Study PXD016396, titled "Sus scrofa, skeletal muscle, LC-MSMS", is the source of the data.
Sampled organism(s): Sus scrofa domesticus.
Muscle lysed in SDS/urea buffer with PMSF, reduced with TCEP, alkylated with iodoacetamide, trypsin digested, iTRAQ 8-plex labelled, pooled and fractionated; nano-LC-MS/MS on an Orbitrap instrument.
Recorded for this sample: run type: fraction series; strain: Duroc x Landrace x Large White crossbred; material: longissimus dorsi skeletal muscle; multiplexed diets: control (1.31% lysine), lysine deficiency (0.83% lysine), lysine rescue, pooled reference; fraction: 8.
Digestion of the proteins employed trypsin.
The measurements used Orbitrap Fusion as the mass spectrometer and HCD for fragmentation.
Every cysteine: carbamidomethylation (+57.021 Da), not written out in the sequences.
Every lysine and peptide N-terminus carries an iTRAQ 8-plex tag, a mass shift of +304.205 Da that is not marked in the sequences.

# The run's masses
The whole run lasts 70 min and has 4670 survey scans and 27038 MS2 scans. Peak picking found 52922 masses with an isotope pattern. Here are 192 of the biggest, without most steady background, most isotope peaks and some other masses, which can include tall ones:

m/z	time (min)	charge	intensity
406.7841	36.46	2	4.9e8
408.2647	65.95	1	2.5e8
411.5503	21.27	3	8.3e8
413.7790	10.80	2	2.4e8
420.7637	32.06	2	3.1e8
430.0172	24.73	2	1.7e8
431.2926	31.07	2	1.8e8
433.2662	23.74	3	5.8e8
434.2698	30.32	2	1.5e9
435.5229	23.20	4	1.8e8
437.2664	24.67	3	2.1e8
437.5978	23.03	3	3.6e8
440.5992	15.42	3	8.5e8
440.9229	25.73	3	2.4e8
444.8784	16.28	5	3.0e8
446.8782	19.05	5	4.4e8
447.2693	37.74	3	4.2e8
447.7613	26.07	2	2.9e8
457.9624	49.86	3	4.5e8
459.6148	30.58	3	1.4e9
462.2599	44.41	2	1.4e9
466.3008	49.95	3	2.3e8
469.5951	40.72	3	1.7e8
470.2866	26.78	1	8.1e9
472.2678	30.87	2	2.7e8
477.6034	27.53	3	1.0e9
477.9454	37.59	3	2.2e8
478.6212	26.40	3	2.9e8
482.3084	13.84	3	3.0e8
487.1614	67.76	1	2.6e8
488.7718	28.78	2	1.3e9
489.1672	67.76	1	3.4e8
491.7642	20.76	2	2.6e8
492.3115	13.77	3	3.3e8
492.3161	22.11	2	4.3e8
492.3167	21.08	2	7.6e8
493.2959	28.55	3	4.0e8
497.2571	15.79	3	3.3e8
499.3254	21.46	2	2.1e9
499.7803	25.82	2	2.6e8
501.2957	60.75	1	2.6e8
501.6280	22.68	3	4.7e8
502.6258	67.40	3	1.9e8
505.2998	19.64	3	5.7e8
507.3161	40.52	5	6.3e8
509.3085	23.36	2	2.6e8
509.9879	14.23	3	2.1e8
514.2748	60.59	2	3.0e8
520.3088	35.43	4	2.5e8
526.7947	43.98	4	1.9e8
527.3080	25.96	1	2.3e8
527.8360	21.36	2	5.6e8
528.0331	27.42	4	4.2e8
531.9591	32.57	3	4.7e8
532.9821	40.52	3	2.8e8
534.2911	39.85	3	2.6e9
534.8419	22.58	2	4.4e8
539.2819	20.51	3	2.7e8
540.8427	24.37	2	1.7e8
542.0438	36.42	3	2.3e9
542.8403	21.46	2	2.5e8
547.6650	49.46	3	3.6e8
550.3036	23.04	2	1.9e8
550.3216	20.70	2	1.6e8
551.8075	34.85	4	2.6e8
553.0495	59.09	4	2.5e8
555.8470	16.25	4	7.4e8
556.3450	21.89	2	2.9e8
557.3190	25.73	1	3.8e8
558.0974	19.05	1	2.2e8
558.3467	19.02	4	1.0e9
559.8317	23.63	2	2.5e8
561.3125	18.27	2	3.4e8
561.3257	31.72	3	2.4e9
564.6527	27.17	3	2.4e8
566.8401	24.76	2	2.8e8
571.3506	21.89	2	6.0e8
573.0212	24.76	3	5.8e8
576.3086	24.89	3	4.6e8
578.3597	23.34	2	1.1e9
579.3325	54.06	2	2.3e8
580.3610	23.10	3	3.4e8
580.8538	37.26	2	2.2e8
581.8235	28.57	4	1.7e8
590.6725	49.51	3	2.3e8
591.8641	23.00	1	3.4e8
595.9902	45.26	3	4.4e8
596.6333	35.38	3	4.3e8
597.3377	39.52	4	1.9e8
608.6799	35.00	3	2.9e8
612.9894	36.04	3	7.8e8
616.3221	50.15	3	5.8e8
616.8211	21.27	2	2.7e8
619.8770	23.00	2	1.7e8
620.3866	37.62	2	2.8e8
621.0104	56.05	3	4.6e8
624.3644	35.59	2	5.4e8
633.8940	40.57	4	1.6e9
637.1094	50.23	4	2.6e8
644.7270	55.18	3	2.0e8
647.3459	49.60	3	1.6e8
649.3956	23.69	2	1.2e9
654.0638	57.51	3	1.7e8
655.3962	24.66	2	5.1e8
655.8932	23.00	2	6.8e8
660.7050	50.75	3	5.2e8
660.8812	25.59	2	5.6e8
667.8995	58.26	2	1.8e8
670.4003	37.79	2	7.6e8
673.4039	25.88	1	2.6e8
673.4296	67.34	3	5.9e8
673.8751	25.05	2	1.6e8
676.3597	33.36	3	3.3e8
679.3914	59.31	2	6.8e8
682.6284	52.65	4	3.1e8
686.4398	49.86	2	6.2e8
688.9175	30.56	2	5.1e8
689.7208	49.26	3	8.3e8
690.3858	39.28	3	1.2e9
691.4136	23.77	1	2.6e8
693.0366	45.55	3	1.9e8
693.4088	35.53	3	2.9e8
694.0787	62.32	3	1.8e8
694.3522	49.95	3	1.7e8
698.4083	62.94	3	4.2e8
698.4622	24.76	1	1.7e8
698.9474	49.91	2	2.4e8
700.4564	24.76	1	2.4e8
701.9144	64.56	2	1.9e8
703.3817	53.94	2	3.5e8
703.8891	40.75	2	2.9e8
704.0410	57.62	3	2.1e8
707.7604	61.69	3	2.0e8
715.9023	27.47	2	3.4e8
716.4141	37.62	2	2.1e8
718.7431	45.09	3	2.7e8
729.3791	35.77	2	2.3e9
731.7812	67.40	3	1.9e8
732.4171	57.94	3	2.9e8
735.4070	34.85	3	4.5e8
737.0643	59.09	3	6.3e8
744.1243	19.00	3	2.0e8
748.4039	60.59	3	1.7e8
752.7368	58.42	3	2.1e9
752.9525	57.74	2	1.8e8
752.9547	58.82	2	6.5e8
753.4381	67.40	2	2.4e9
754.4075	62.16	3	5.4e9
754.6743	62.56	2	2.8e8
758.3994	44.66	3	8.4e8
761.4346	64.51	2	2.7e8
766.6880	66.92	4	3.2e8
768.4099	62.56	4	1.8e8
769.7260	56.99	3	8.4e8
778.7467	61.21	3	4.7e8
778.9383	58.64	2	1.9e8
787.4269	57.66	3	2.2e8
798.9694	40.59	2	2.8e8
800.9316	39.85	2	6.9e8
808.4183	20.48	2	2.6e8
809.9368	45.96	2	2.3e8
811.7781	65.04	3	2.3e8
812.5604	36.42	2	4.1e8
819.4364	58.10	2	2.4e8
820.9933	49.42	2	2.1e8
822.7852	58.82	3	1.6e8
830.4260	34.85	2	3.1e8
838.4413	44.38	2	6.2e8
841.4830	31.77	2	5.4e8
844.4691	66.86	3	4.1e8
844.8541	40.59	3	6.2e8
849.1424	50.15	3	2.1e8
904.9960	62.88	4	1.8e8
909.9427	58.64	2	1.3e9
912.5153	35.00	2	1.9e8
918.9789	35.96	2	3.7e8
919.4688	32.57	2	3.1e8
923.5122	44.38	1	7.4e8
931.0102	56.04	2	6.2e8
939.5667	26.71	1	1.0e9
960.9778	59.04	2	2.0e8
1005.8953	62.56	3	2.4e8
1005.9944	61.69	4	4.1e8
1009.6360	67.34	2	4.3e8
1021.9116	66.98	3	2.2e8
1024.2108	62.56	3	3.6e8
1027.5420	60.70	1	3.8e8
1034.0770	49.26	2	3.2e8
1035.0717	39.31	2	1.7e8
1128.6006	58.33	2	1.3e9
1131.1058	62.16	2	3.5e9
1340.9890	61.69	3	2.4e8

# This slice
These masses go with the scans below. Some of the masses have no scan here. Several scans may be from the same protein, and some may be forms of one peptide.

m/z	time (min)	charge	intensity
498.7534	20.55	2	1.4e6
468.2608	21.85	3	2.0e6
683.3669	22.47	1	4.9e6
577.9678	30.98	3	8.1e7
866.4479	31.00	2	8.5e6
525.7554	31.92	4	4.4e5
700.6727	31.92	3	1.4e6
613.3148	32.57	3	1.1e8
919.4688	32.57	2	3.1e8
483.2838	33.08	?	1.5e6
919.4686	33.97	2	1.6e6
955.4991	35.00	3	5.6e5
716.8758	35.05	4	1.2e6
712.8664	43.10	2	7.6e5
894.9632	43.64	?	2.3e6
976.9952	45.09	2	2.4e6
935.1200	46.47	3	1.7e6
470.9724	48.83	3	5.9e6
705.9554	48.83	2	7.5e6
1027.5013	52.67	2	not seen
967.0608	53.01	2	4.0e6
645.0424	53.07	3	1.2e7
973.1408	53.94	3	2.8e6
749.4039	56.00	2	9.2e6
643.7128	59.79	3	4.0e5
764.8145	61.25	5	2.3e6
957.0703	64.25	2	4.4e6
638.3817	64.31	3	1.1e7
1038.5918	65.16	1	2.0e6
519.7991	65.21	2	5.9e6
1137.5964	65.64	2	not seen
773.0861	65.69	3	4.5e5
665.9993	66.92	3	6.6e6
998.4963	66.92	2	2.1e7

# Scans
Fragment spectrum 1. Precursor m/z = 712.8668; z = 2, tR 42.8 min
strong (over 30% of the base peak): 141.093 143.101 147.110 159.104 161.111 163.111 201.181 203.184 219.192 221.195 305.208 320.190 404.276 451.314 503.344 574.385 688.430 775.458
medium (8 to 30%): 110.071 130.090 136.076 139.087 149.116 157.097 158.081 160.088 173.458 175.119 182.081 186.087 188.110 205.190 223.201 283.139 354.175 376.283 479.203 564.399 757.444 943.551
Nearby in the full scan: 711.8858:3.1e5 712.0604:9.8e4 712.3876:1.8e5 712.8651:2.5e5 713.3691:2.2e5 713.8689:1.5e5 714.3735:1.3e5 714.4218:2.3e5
Labelled peaks:
182.08	y1 +Y
404.28	b1 +V
503.34	b2 +V
574.39	b3 +A
688.43	b4 +N
775.46	b5 +S
943.55	b7 +PA
757.44	b5-H2O
376.28	a1
283.14	int. PAN
354.18	int. PANA
136.08	Imm-Y
Rank 1: VVANSPANADY [0.99]
Source protein: LIM domain binding 3 (A0A8D2C6K9)

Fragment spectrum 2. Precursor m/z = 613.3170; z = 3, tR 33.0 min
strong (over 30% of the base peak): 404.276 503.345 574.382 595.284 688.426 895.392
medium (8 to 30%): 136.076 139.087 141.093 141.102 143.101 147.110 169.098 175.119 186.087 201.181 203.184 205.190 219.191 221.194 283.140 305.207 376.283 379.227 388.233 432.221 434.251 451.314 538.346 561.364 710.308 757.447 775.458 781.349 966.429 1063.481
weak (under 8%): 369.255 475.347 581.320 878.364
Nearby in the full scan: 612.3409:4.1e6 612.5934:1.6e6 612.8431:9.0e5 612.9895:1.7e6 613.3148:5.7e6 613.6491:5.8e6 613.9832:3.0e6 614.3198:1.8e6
Compared with scan 1, this peptide measures about 413.21 Da heavier. Recurring here: scan 1's b1, b2, b3, b4 and b5. Shifted by that mass: that scan's y1 to 595.28 (y4 here).
Labelled peaks:
175.12	y1 +R
432.22	y3 +QE
595.28	y4 +Y
710.31	y5 +D
781.35	y6 +A
895.39	y7 +N
966.43	y8 +A
1063.48	y9 +P
404.28	b1 +V
503.35	b2 +V
574.38	b3 +A
688.43	b4 +N
775.46	b5 +S
878.36	y7-NH3
757.45	b5-H2O
376.28	a1
141.10	int. PA-CO
169.10	int. PA
186.09	int. AN
283.14	int. PAN
136.08	Imm-Y
Rank 1: VVANSPANADYQER [0.99]
Source protein: LIM domain binding 3 (A0A8D2C6K9)

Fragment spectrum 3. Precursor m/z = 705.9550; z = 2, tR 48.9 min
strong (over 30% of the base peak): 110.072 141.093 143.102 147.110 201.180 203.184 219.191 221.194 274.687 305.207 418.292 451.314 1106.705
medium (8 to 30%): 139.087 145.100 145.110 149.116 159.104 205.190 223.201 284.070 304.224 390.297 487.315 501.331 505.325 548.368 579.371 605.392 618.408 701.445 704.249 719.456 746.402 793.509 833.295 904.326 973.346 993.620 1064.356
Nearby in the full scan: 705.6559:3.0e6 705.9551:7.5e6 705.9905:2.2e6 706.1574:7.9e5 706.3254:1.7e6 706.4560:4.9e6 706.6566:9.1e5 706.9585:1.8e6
Labelled peaks:
451.31	y1 +K
579.37	y2 +Q
793.51	y4 +TL
993.62	y6 +SL
418.29	b1 +L
505.33	b2 +S
618.41	b3 +L
719.46	b4 +T
487.32	b2-H2O
701.45	b4-H2O
390.30	a1
Rank 1: LSLTLQK [0.99]
Source protein: LIM domain binding 3 (A0A8D2C6K9)

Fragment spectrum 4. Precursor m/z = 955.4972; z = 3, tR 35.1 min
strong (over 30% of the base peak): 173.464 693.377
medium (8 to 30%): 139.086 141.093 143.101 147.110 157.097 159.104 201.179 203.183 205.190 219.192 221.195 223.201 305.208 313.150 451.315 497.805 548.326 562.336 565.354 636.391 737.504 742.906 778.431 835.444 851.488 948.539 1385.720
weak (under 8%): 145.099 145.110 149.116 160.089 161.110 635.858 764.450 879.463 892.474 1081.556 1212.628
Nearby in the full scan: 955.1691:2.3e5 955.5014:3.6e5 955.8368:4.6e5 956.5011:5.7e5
Labelled peaks:
451.32	y1 +K
565.35	y2 +N
636.39	y3 +A
764.45	y4 +Q
851.49	y5 +S
948.54	y6 +P
737.50	b1 +K
497.81	b3²⁺ +QE
562.34	b4²⁺ +E
635.86	b5²⁺ +F
1385.72	b6 +D
693.38	b6²⁺
742.91	b7²⁺ +V
778.43	b8²⁺ +A
835.44	b9²⁺ +N
548.33	y2-NH3
313.15	int. PSQ
305.21	whole tag
Rank 1: KQEEFDVANSCPSQANK [0.99]
Source protein: Tripeptidyl-peptidase 2 (A0A480XRV7)

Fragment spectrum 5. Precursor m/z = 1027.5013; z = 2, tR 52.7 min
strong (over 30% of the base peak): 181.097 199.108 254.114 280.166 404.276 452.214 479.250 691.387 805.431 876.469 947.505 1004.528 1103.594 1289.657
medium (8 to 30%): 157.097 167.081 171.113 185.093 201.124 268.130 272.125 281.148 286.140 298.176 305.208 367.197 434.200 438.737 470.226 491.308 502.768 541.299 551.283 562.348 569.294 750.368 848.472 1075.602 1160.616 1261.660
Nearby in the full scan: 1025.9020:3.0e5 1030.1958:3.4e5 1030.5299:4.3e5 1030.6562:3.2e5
Labelled peaks: none made
Rank 1: no peptide assigned

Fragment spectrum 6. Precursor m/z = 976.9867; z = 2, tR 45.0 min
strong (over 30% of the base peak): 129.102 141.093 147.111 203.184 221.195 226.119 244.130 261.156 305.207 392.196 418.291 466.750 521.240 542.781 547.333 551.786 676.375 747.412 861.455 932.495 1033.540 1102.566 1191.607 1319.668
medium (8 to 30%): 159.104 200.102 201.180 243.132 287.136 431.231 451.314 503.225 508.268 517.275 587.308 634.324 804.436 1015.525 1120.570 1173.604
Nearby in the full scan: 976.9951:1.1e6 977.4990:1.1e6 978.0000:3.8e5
Labelled peaks:
418.29	b1 +L
547.33	b2 +E
676.38	b3 +E
747.41	b4 +A
804.44	b5 +G
861.46	b6 +G
932.50	b7 +A
Rank 1: LEEAGGASAGQREGCR selected as M+1 [0.70]
Source protein: Myosin-7B (MYH7B, A0A4X1T719), if the peptide is right

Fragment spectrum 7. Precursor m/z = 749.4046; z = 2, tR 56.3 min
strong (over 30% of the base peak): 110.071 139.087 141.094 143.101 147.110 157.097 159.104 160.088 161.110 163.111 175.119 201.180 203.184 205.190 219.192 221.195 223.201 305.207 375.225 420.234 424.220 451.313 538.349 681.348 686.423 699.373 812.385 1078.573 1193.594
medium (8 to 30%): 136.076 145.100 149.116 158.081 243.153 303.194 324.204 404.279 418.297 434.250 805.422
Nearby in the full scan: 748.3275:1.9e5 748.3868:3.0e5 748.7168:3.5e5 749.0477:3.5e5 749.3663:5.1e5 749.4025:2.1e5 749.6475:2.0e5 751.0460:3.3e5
Labelled peaks:
175.12	y1 +R
686.42	y6
1078.57	y9 +FNM
420.23	b1 +D
681.35	b3 +FN
812.39	b4 +M
Rank 1: DFNMPLTISR [0.90]
Source protein: LIM domain binding 3 (A0A8D2C6K9)

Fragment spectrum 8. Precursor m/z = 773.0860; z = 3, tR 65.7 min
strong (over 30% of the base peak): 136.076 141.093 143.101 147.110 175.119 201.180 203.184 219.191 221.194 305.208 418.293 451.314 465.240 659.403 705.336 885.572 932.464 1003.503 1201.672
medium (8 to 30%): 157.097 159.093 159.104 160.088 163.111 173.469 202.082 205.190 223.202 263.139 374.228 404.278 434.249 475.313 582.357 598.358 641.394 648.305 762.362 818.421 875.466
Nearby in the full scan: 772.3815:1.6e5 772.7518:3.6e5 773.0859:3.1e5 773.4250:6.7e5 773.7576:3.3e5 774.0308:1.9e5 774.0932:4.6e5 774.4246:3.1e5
Labelled peaks:
175.12	y1 +R
705.34	y6
818.42	y7 +L
932.46	y8 +N
1003.50	y9 +A
418.29	b1 +I
659.40	b4 +GPS
885.57	b6 +IL
1201.67	b9 +NSD
641.39	b4-H2O
Rank 1: IGPSILNSDLANLGAECLR [0.99]
Source protein: Ribulose-phosphate 3-epimerase (RPE, A0A8D1K1S4)

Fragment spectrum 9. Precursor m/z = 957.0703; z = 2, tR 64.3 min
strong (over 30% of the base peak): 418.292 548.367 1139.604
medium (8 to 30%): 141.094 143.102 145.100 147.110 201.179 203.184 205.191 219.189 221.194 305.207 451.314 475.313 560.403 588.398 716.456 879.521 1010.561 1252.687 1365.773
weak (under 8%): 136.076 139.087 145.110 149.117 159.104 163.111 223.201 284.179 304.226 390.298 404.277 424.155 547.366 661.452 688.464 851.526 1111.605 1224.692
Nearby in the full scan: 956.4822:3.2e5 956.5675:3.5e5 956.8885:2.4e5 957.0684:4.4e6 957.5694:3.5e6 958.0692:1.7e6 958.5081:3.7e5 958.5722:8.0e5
Labelled peaks:
451.31	y1 +K
548.37	y2 +P
661.45	y3 +I
418.29	b1 +L
475.31	b2 +G
588.40	b3 +L
716.46	b4 +Q
879.52	b5 +Y
1010.56	b6 +M
1139.60	b7 +E
1252.69	b8 +L
1365.77	b9 +I
390.30	a1
560.40	a3
688.46	a4
851.53	a5
1111.61	a7
1224.69	a8
136.08	Imm-Y
Rank 1: LGLQYMELIPK [0.99]
Source protein: LIM and cysteine-rich domains protein 1 (LMCD1, Q5PXT2)

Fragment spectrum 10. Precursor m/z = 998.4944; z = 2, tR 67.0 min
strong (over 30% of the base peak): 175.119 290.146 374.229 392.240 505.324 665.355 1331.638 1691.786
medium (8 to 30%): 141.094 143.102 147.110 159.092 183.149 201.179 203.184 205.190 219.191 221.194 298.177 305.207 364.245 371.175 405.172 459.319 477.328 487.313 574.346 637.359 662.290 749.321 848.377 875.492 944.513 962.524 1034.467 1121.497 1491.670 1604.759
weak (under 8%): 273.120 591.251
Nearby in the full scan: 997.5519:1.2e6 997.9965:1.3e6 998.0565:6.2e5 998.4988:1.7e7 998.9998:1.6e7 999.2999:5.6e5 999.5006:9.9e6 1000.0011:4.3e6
Labelled peaks:
175.12	y1 +R
290.15	y2 +D
405.17	y3 +D
591.25	y4 +W
662.29	y5 +A
749.32	y6 +S
848.38	y7 +V
1034.47	y8 +W
1121.50	y9 +S
1331.64	y11 +PI
1491.67	y12 +C
1604.76	y13 +L
392.24	b1 +S
505.32	b2 +L
665.36	b3 +C
875.49	b5 +PI
962.52	b6 +S
273.12	y2-NH3
487.31	b2-H2O
944.51	b6-H2O
364.25	a1
477.33	a2
637.36	a3
298.18	int. PIS
371.18	int. LCP
159.09	Imm-W
Rank 1: SLCPISWVSAWDDR [0.99]
Source protein: Cytochrome c oxidase subunit 6B1 (COX6B, A0A4X1TKD2)

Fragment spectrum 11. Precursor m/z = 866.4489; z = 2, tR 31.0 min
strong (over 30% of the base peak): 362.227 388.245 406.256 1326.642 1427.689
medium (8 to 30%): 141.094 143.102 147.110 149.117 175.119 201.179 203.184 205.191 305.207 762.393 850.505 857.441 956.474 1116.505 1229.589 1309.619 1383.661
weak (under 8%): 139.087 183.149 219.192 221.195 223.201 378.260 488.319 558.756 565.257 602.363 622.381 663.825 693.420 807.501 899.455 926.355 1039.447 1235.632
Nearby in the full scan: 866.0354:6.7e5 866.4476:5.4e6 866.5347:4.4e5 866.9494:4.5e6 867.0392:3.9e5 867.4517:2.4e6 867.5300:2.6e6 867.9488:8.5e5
Labelled peaks:
175.12	y1 +R
488.32	y4 +SII
602.36	y5 +N
762.39	y6 +C
899.46	y7 +H
956.47	y8 +G
1116.51	y9 +C
558.76	y9²⁺
1229.59	y10 +L
1326.64	y11 +P
663.83	y11²⁺
1309.62	y11-NH3
857.44	p-H2O²⁺
565.26	int. PLCGH
Rank 1: TPLCGHCNSIIR [0.99]
Source protein: LIM domain binding 3 (A0A8D2C6K9)

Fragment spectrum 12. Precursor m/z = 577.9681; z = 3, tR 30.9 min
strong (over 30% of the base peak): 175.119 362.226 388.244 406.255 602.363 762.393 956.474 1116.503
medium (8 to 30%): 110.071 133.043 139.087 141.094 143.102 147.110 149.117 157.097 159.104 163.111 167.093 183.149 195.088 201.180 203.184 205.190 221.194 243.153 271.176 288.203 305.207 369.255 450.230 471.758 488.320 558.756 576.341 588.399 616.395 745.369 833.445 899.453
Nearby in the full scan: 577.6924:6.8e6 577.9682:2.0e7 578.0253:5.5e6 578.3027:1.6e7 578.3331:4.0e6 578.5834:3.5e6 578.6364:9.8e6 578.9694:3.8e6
The same neutral mass as scan 11, in a different charge state and at about the same time. Shared peaks include scan 11's y1, y4, y5, y6, y7, y8, y9 and y9²⁺.
Labelled peaks:
175.12	y1 +R
288.20	y2 +I
488.32	y4 +SI
602.36	y5 +N
762.39	y6 +C
899.45	y7 +H
450.23	y7²⁺
956.47	y8 +G
1116.50	y9 +C
558.76	y9²⁺
616.40	b3 +TPL
833.45	b5 +CG
271.18	y2-NH3
745.37	y6-NH3
588.40	a3
167.09	int. GH-CO
195.09	int. GH
110.07	Imm-H
133.04	Imm-C(cam)
Rank 1: TPLCGHCNSIIR [0.99]
Source protein: LIM domain binding 3 (A0A8D2C6K9)

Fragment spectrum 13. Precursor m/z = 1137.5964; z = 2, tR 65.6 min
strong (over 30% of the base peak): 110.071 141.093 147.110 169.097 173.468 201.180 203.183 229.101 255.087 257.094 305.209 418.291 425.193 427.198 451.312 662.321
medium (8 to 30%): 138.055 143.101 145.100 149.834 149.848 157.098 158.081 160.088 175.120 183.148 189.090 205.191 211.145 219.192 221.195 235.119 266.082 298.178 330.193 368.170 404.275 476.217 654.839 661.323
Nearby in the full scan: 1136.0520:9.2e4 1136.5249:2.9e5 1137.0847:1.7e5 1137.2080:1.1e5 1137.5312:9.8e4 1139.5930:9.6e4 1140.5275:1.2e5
Labelled peaks: none made
Rank 1: not identified

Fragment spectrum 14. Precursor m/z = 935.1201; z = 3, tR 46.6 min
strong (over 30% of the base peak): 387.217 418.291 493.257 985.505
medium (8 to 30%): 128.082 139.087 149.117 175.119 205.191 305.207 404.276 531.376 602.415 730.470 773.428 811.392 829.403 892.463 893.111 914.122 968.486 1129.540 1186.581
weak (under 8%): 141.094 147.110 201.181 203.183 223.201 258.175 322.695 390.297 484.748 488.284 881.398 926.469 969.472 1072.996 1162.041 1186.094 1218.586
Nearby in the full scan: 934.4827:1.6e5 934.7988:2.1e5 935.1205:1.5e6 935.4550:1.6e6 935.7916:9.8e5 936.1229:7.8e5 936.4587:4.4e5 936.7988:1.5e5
Labelled peaks:
175.12	y1 +R
258.18	y4²⁺ +ALR
322.70	y5²⁺ +E
773.43	y6 +E
387.22	y6²⁺
985.51	y8 +PD
493.26	y8²⁺
418.29	b1 +I
531.38	b2 +L
602.42	b3 +A
730.47	b4 +Q
968.49	y8-NH3
484.75	y8-NH3²⁺
390.30	a1
Rank 1: ILAQM(ox)TGTEYM(ox)QDPDEEALRR [0.90]
Source protein: LIM domain binding 3 (A0A8D2C6K9)

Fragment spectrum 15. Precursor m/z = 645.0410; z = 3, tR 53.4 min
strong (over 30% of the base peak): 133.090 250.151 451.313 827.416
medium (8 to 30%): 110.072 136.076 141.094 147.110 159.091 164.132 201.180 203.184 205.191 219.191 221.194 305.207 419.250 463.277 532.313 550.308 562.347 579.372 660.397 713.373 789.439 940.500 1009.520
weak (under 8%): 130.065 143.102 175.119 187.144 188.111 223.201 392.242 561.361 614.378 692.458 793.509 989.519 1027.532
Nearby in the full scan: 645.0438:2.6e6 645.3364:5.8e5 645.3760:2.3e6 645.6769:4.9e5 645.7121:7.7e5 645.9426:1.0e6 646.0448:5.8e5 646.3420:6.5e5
Compared with scan 3, the neutral mass is about 522.21 Da heavier. Shared peaks include that scan's y1, y2 and y4. Shifted by that mass: scan 3's b1 to 940.50 (b6 here), b2 to 1027.53 (b7 here).
Labelled peaks:
451.31	y1 +K
579.37	y2 +Q
692.46	y3 +L
793.51	y4 +T
392.24	b1 +S
463.28	b2 +A
550.31	b3 +S
713.37	b4 +Y
827.42	b5 +N
940.50	b6 +L
1027.53	b7 +S
561.36	y2-H2O
562.35	y2-NH3
1009.52	b7-H2O
136.08	Imm-Y
Rank 1: SASYNLSLTLQK [0.99]
Source protein: LIM domain binding 3 (A0A8D2C6K9)

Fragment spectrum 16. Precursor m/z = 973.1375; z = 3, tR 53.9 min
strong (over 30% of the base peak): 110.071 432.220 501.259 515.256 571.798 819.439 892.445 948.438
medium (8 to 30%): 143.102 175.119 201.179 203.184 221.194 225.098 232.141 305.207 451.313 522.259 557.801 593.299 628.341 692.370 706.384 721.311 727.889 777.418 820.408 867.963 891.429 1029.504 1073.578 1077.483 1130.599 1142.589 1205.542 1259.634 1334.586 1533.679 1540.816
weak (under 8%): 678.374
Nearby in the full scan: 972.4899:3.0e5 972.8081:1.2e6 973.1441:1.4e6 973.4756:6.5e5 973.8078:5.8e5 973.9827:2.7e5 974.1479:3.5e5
Labelled peaks:
175.12	y1 +R
232.14	y2 +G
432.22	y4 +AE
721.31	y7 +SSD
891.43	y9 +AV
948.44	y10 +G
1077.48	y11 +E
1205.54	y12 +Q
1334.59	y13 +E
1533.68	y15 +AQ
522.26	b2 +GC
593.30	b3 +A
706.38	b4 +L
777.42	b5 +A
892.45	b6 +D
1029.50	b7 +H
515.26	b7²⁺
1142.59	b8 +L
571.80	b8²⁺
628.34	b9²⁺ +L
692.37	b10²⁺ +Q
727.89	b11²⁺ +A
110.07	Imm-H
Rank 1: GCALADHLLQAQEQEGAVSSDAEGR selected as M+1 [0.99]
Source protein: Tripeptidyl-peptidase 2 (A0A480XRV7)

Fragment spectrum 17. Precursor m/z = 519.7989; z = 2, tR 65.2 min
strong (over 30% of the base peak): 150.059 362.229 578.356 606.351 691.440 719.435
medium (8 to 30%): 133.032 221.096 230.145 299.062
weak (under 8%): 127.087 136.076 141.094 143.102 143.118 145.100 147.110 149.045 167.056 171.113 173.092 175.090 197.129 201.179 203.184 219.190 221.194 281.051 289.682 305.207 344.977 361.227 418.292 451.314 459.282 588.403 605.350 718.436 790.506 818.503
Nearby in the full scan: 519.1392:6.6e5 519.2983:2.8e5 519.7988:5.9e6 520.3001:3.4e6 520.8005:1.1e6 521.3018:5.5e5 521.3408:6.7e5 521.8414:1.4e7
Labelled peaks:
150.06	y1 +M
221.10	y2 +A
362.23	b1 +G
459.28	b2 +P
606.35	b3 +F
719.44	b4 +L
818.50	b5 +V
578.36	a3
691.44	a4
790.51	a5
143.12	int. VA-CO
171.11	int. VA
Rank 1: GPFLVAM [0.98]
Source protein: LIM domain binding 3 (A0A8D2C6K9)

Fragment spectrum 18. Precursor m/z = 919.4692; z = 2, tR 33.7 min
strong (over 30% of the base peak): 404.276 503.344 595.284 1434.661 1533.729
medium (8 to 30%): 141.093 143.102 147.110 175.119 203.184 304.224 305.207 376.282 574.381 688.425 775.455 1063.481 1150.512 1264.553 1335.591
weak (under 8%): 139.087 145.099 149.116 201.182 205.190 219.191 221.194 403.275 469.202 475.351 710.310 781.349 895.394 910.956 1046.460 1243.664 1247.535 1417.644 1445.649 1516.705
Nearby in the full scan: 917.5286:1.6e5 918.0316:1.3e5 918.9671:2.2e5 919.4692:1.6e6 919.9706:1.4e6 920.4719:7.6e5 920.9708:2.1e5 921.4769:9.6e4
The same neutral mass as scan 2, at another charge. Recurring here: scan 2's b4, b5, y1, y4, y5, y6, y7 and y9.
Labelled peaks:
175.12	y1 +R
595.28	y4 +YQE
710.31	y5 +D
781.35	y6 +A
895.39	y7 +N
1063.48	y9 +PA
1150.51	y10 +S
1264.55	y11 +N
1335.59	y12 +A
1434.66	y13 +V
404.28	b1 +V
503.34	b2 +V
574.38	b3 +A
688.43	b4 +N
775.46	b5 +S
1243.66	b10
1046.46	y9-NH3
1247.54	y11-NH3
1417.64	y13-NH3
376.28	a1
475.35	a2
910.96	p-NH3²⁺
469.20	int. PANAD
Rank 1: VVANSPANADYQER [0.99]
Source protein: LIM domain binding 3 (A0A8D2C6K9)

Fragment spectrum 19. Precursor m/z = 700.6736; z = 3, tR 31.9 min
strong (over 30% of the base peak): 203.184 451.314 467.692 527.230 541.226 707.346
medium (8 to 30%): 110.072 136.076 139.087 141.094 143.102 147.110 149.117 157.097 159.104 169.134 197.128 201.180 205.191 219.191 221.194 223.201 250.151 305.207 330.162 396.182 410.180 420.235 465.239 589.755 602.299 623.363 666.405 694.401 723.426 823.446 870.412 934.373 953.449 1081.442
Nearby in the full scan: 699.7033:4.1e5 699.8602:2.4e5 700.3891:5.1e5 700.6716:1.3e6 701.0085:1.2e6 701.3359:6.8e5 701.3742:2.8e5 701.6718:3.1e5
Labelled peaks:
451.31	y1 +K
623.36	y3 +GD
694.40	y4 +A
823.45	y5 +E
465.24	b1 +C
602.30	b2 +H
330.16	b3²⁺ +G
410.18	b4²⁺ +C
934.37	b5 +D
467.69	b5²⁺
1081.44	b6 +F
541.23	b6²⁺
589.76	b7²⁺ +P
169.13	int. PV-CO
197.13	int. PV
110.07	Imm-H
Rank 1: CHGCDFPVEAGDK [0.99]
Source protein: LIM domain binding 3 (A0A8D2C6K9)

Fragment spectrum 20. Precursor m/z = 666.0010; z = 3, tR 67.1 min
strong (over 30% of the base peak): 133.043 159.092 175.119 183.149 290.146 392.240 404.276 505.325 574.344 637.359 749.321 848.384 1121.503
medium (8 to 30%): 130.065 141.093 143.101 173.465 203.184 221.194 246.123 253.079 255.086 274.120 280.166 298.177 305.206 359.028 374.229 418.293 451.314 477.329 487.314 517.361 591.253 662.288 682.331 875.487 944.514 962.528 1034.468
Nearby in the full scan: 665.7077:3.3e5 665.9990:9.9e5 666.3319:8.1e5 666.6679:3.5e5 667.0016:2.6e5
Same neutral mass as scan 10, at another charge and at about the same time. The peaks in common include scan 10's y1, y2, y4, y5, y6, y7, y8 and y9.
Labelled peaks:
175.12	y1 +R
290.15	y2 +D
591.25	y4 +WD
662.29	y5 +A
749.32	y6 +S
848.38	y7 +V
1034.47	y8 +W
1121.50	y9 +S
392.24	b1 +S
505.33	b2 +L
875.49	b5 +CPI
962.53	b6 +S
487.31	b2-H2O
944.51	b6-H2O
477.33	a2
637.36	a3
274.12	int. LC
280.17	int. PIS-H2O
298.18	int. PIS
133.04	Imm-C(cam)
159.09	Imm-W
Rank 1: SLCPISWVSAWDDR [0.99]
Source protein: Cytochrome c oxidase subunit 6B1 (COX6B, A0A4X1TKD2)

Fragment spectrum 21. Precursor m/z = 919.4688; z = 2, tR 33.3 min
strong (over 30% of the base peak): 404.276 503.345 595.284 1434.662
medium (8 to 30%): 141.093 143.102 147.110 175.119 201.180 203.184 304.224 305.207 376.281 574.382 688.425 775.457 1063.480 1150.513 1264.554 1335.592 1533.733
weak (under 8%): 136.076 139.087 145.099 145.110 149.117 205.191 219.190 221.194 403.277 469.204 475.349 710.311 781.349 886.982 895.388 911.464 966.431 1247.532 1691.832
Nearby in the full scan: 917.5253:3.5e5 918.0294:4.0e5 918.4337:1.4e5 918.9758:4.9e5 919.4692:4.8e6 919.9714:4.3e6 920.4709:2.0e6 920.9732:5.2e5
The same precursor as scan 18 and at about the same time. The peaks in common include that scan's y5, y6, y7, y9, y10, y11, y12 and y13.
Labelled peaks:
175.12	y1 +R
595.28	y4 +YQE
710.31	y5 +D
781.35	y6 +A
895.39	y7 +N
966.43	y8 +A
1063.48	y9 +P
1150.51	y10 +S
1264.55	y11 +N
1335.59	y12 +A
1434.66	y13 +V
404.28	b1 +V
503.35	b2 +V
574.38	b3 +A
688.43	b4 +N
775.46	b5 +S
1247.53	y11-NH3
376.28	a1
475.35	a2
469.20	int. PANAD
136.08	Imm-Y
Rank 1: VVANSPANADYQER [0.99]
Source protein: LIM domain binding 3 (A0A8D2C6K9)

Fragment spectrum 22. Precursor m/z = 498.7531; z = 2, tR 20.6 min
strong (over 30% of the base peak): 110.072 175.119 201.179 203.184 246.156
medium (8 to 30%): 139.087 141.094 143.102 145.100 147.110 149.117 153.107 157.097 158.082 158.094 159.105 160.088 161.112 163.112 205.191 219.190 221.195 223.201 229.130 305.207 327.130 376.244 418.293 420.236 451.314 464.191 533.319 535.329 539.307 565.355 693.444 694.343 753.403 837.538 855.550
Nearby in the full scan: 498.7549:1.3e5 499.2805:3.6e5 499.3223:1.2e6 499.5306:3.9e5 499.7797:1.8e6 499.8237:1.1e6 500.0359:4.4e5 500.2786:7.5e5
Labelled peaks: none made
Rank 1: no peptide assigned

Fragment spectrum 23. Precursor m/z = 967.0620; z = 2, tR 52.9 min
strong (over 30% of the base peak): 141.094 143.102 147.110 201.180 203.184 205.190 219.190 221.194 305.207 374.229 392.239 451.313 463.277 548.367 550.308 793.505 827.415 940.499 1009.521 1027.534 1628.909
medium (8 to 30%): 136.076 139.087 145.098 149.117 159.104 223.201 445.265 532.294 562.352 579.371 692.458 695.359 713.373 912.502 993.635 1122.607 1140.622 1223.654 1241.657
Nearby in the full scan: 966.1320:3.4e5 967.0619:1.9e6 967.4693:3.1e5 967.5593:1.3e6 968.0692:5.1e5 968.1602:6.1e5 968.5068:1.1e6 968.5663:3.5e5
The same neutral mass as scan 15, in a different charge state and at about the same time. Recurring here: scan 15's b4, b5, b6, b7, y1, y2, y3 and y4.
Labelled peaks:
451.31	y1 +K
579.37	y2 +Q
692.46	y3 +L
793.51	y4 +T
993.64	y6 +SL
392.24	b1 +S
463.28	b2 +A
550.31	b3 +S
713.37	b4 +Y
827.42	b5 +N
940.50	b6 +L
1027.53	b7 +S
1140.62	b8 +L
1241.66	b9 +T
562.35	y2-NH3
445.27	b2-H2O
532.29	b3-H2O
695.36	b4-H2O
1009.52	b7-H2O
1122.61	b8-H2O
1223.65	b9-H2O
912.50	a6
136.08	Imm-Y
Rank 1: SASYNLSLTLQK [0.99]
Source protein: LIM domain binding 3 (A0A8D2C6K9)

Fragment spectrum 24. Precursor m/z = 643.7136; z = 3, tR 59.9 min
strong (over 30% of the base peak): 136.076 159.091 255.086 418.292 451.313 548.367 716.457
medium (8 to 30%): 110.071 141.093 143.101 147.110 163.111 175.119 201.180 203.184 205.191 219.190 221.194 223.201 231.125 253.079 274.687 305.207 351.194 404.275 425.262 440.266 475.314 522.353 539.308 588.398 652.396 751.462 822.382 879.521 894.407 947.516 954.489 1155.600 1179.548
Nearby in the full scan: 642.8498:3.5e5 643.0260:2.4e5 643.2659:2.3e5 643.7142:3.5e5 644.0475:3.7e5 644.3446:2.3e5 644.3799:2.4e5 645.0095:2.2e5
Against scan 9, this peptide measures about 15.99 Da heavier. Recurring here: that scan's b1, b2, b3, b4, b5, y1 and y2. Shifted by that mass: scan 9's b7 to 1155.60.
Labelled peaks:
451.31	y1 +K
548.37	y2 +P
274.69	y2²⁺
418.29	b1 +L
475.31	b2 +G
588.40	b3 +L
716.46	b4 +Q
879.52	b5 +Y
1155.60	b7 +M(ox)E
136.08	Imm-Y
Rank 1: LGLQYM(ox)ELIPK [0.99]
Source protein: LIM and cysteine-rich domains protein 1 (LMCD1, Q5PXT2)

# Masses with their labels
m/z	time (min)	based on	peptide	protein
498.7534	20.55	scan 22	no label	-
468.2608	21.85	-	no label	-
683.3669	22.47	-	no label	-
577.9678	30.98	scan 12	TPLCGHCNSIIR	LIM domain binding 3 (A0A8D2C6K9)
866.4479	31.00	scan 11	TPLCGHCNSIIR	LIM domain binding 3 (A0A8D2C6K9)
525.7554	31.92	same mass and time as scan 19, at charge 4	CHGCDFPVEAGDK	LIM domain binding 3 (A0A8D2C6K9)
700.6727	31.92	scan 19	CHGCDFPVEAGDK	LIM domain binding 3 (A0A8D2C6K9)
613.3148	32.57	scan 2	VVANSPANADYQER	LIM domain binding 3 (A0A8D2C6K9)
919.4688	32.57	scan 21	VVANSPANADYQER	LIM domain binding 3 (A0A8D2C6K9)
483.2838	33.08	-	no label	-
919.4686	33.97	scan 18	VVANSPANADYQER	LIM domain binding 3 (A0A8D2C6K9)
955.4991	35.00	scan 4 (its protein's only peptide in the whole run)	KQEEFDVANSCPSQANK	Tripeptidyl-peptidase 2 (A0A480XRV7) (rests on one peptide)
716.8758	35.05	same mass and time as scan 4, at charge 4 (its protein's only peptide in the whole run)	KQEEFDVANSCPSQANK	Tripeptidyl-peptidase 2 (A0A480XRV7) (rests on one peptide)
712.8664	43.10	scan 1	VVANSPANADY	LIM domain binding 3 (A0A8D2C6K9)
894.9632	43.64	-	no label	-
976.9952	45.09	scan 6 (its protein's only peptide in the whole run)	LEEAGGASAGQREGCR selected as M+1 (uncertain)	MYH7B, if the peptide is right (rests on one peptide)
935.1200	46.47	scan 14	ILAQM(ox)TGTEYM(ox)QDPDEEALRR	LIM domain binding 3 (A0A8D2C6K9)
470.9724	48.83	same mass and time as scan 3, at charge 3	LSLTLQK	LIM domain binding 3 (A0A8D2C6K9)
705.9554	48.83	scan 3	LSLTLQK	LIM domain binding 3 (A0A8D2C6K9)
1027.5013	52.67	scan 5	no label	-
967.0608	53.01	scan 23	SASYNLSLTLQK	LIM domain binding 3 (A0A8D2C6K9)
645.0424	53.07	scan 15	SASYNLSLTLQK	LIM domain binding 3 (A0A8D2C6K9)
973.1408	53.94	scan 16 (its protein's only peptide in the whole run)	GCALADHLLQAQEQEGAVSSDAEGR selected as M+1	Tripeptidyl-peptidase 2 (A0A480XRV7) (rests on one peptide)
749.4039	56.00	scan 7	DFNMPLTISR	LIM domain binding 3 (A0A8D2C6K9)
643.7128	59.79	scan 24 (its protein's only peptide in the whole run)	LGLQYM(ox)ELIPK	LMCD1 (rests on one peptide)
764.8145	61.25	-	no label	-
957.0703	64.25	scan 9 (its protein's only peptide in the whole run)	LGLQYMELIPK	LMCD1 (rests on one peptide)
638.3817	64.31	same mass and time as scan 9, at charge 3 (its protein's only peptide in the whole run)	LGLQYMELIPK	LMCD1 (rests on one peptide)
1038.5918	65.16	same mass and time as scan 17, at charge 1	GPFLVAM	LIM domain binding 3 (A0A8D2C6K9)
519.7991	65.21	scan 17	GPFLVAM	LIM domain binding 3 (A0A8D2C6K9)
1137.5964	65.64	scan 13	no label	-
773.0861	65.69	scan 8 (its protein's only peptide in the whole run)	IGPSILNSDLANLGAECLR	RPE (rests on one peptide)
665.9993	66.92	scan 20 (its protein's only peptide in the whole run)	SLCPISWVSAWDDR	COX6B (rests on one peptide)
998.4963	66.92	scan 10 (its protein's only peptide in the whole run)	SLCPISWVSAWDDR	COX6B (rests on one peptide)

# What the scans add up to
- Scans 1, 2, 3, 7, 11, 12, 14, 15, 17, 18, 19, 21 and 23: 9 peptides of LIM domain binding 3 (A0A8D2C6K9). These scans cover residues 22-31, 71-82, 108-121, 235-255, 494-512 and 615-627 of its 673 residues.
- Scans 4 and 16: 2 peptides of Tripeptidyl-peptidase 2 (A0A480XRV7). These scans cover residues 221-237 and 1210-1234 of its 1331 residues.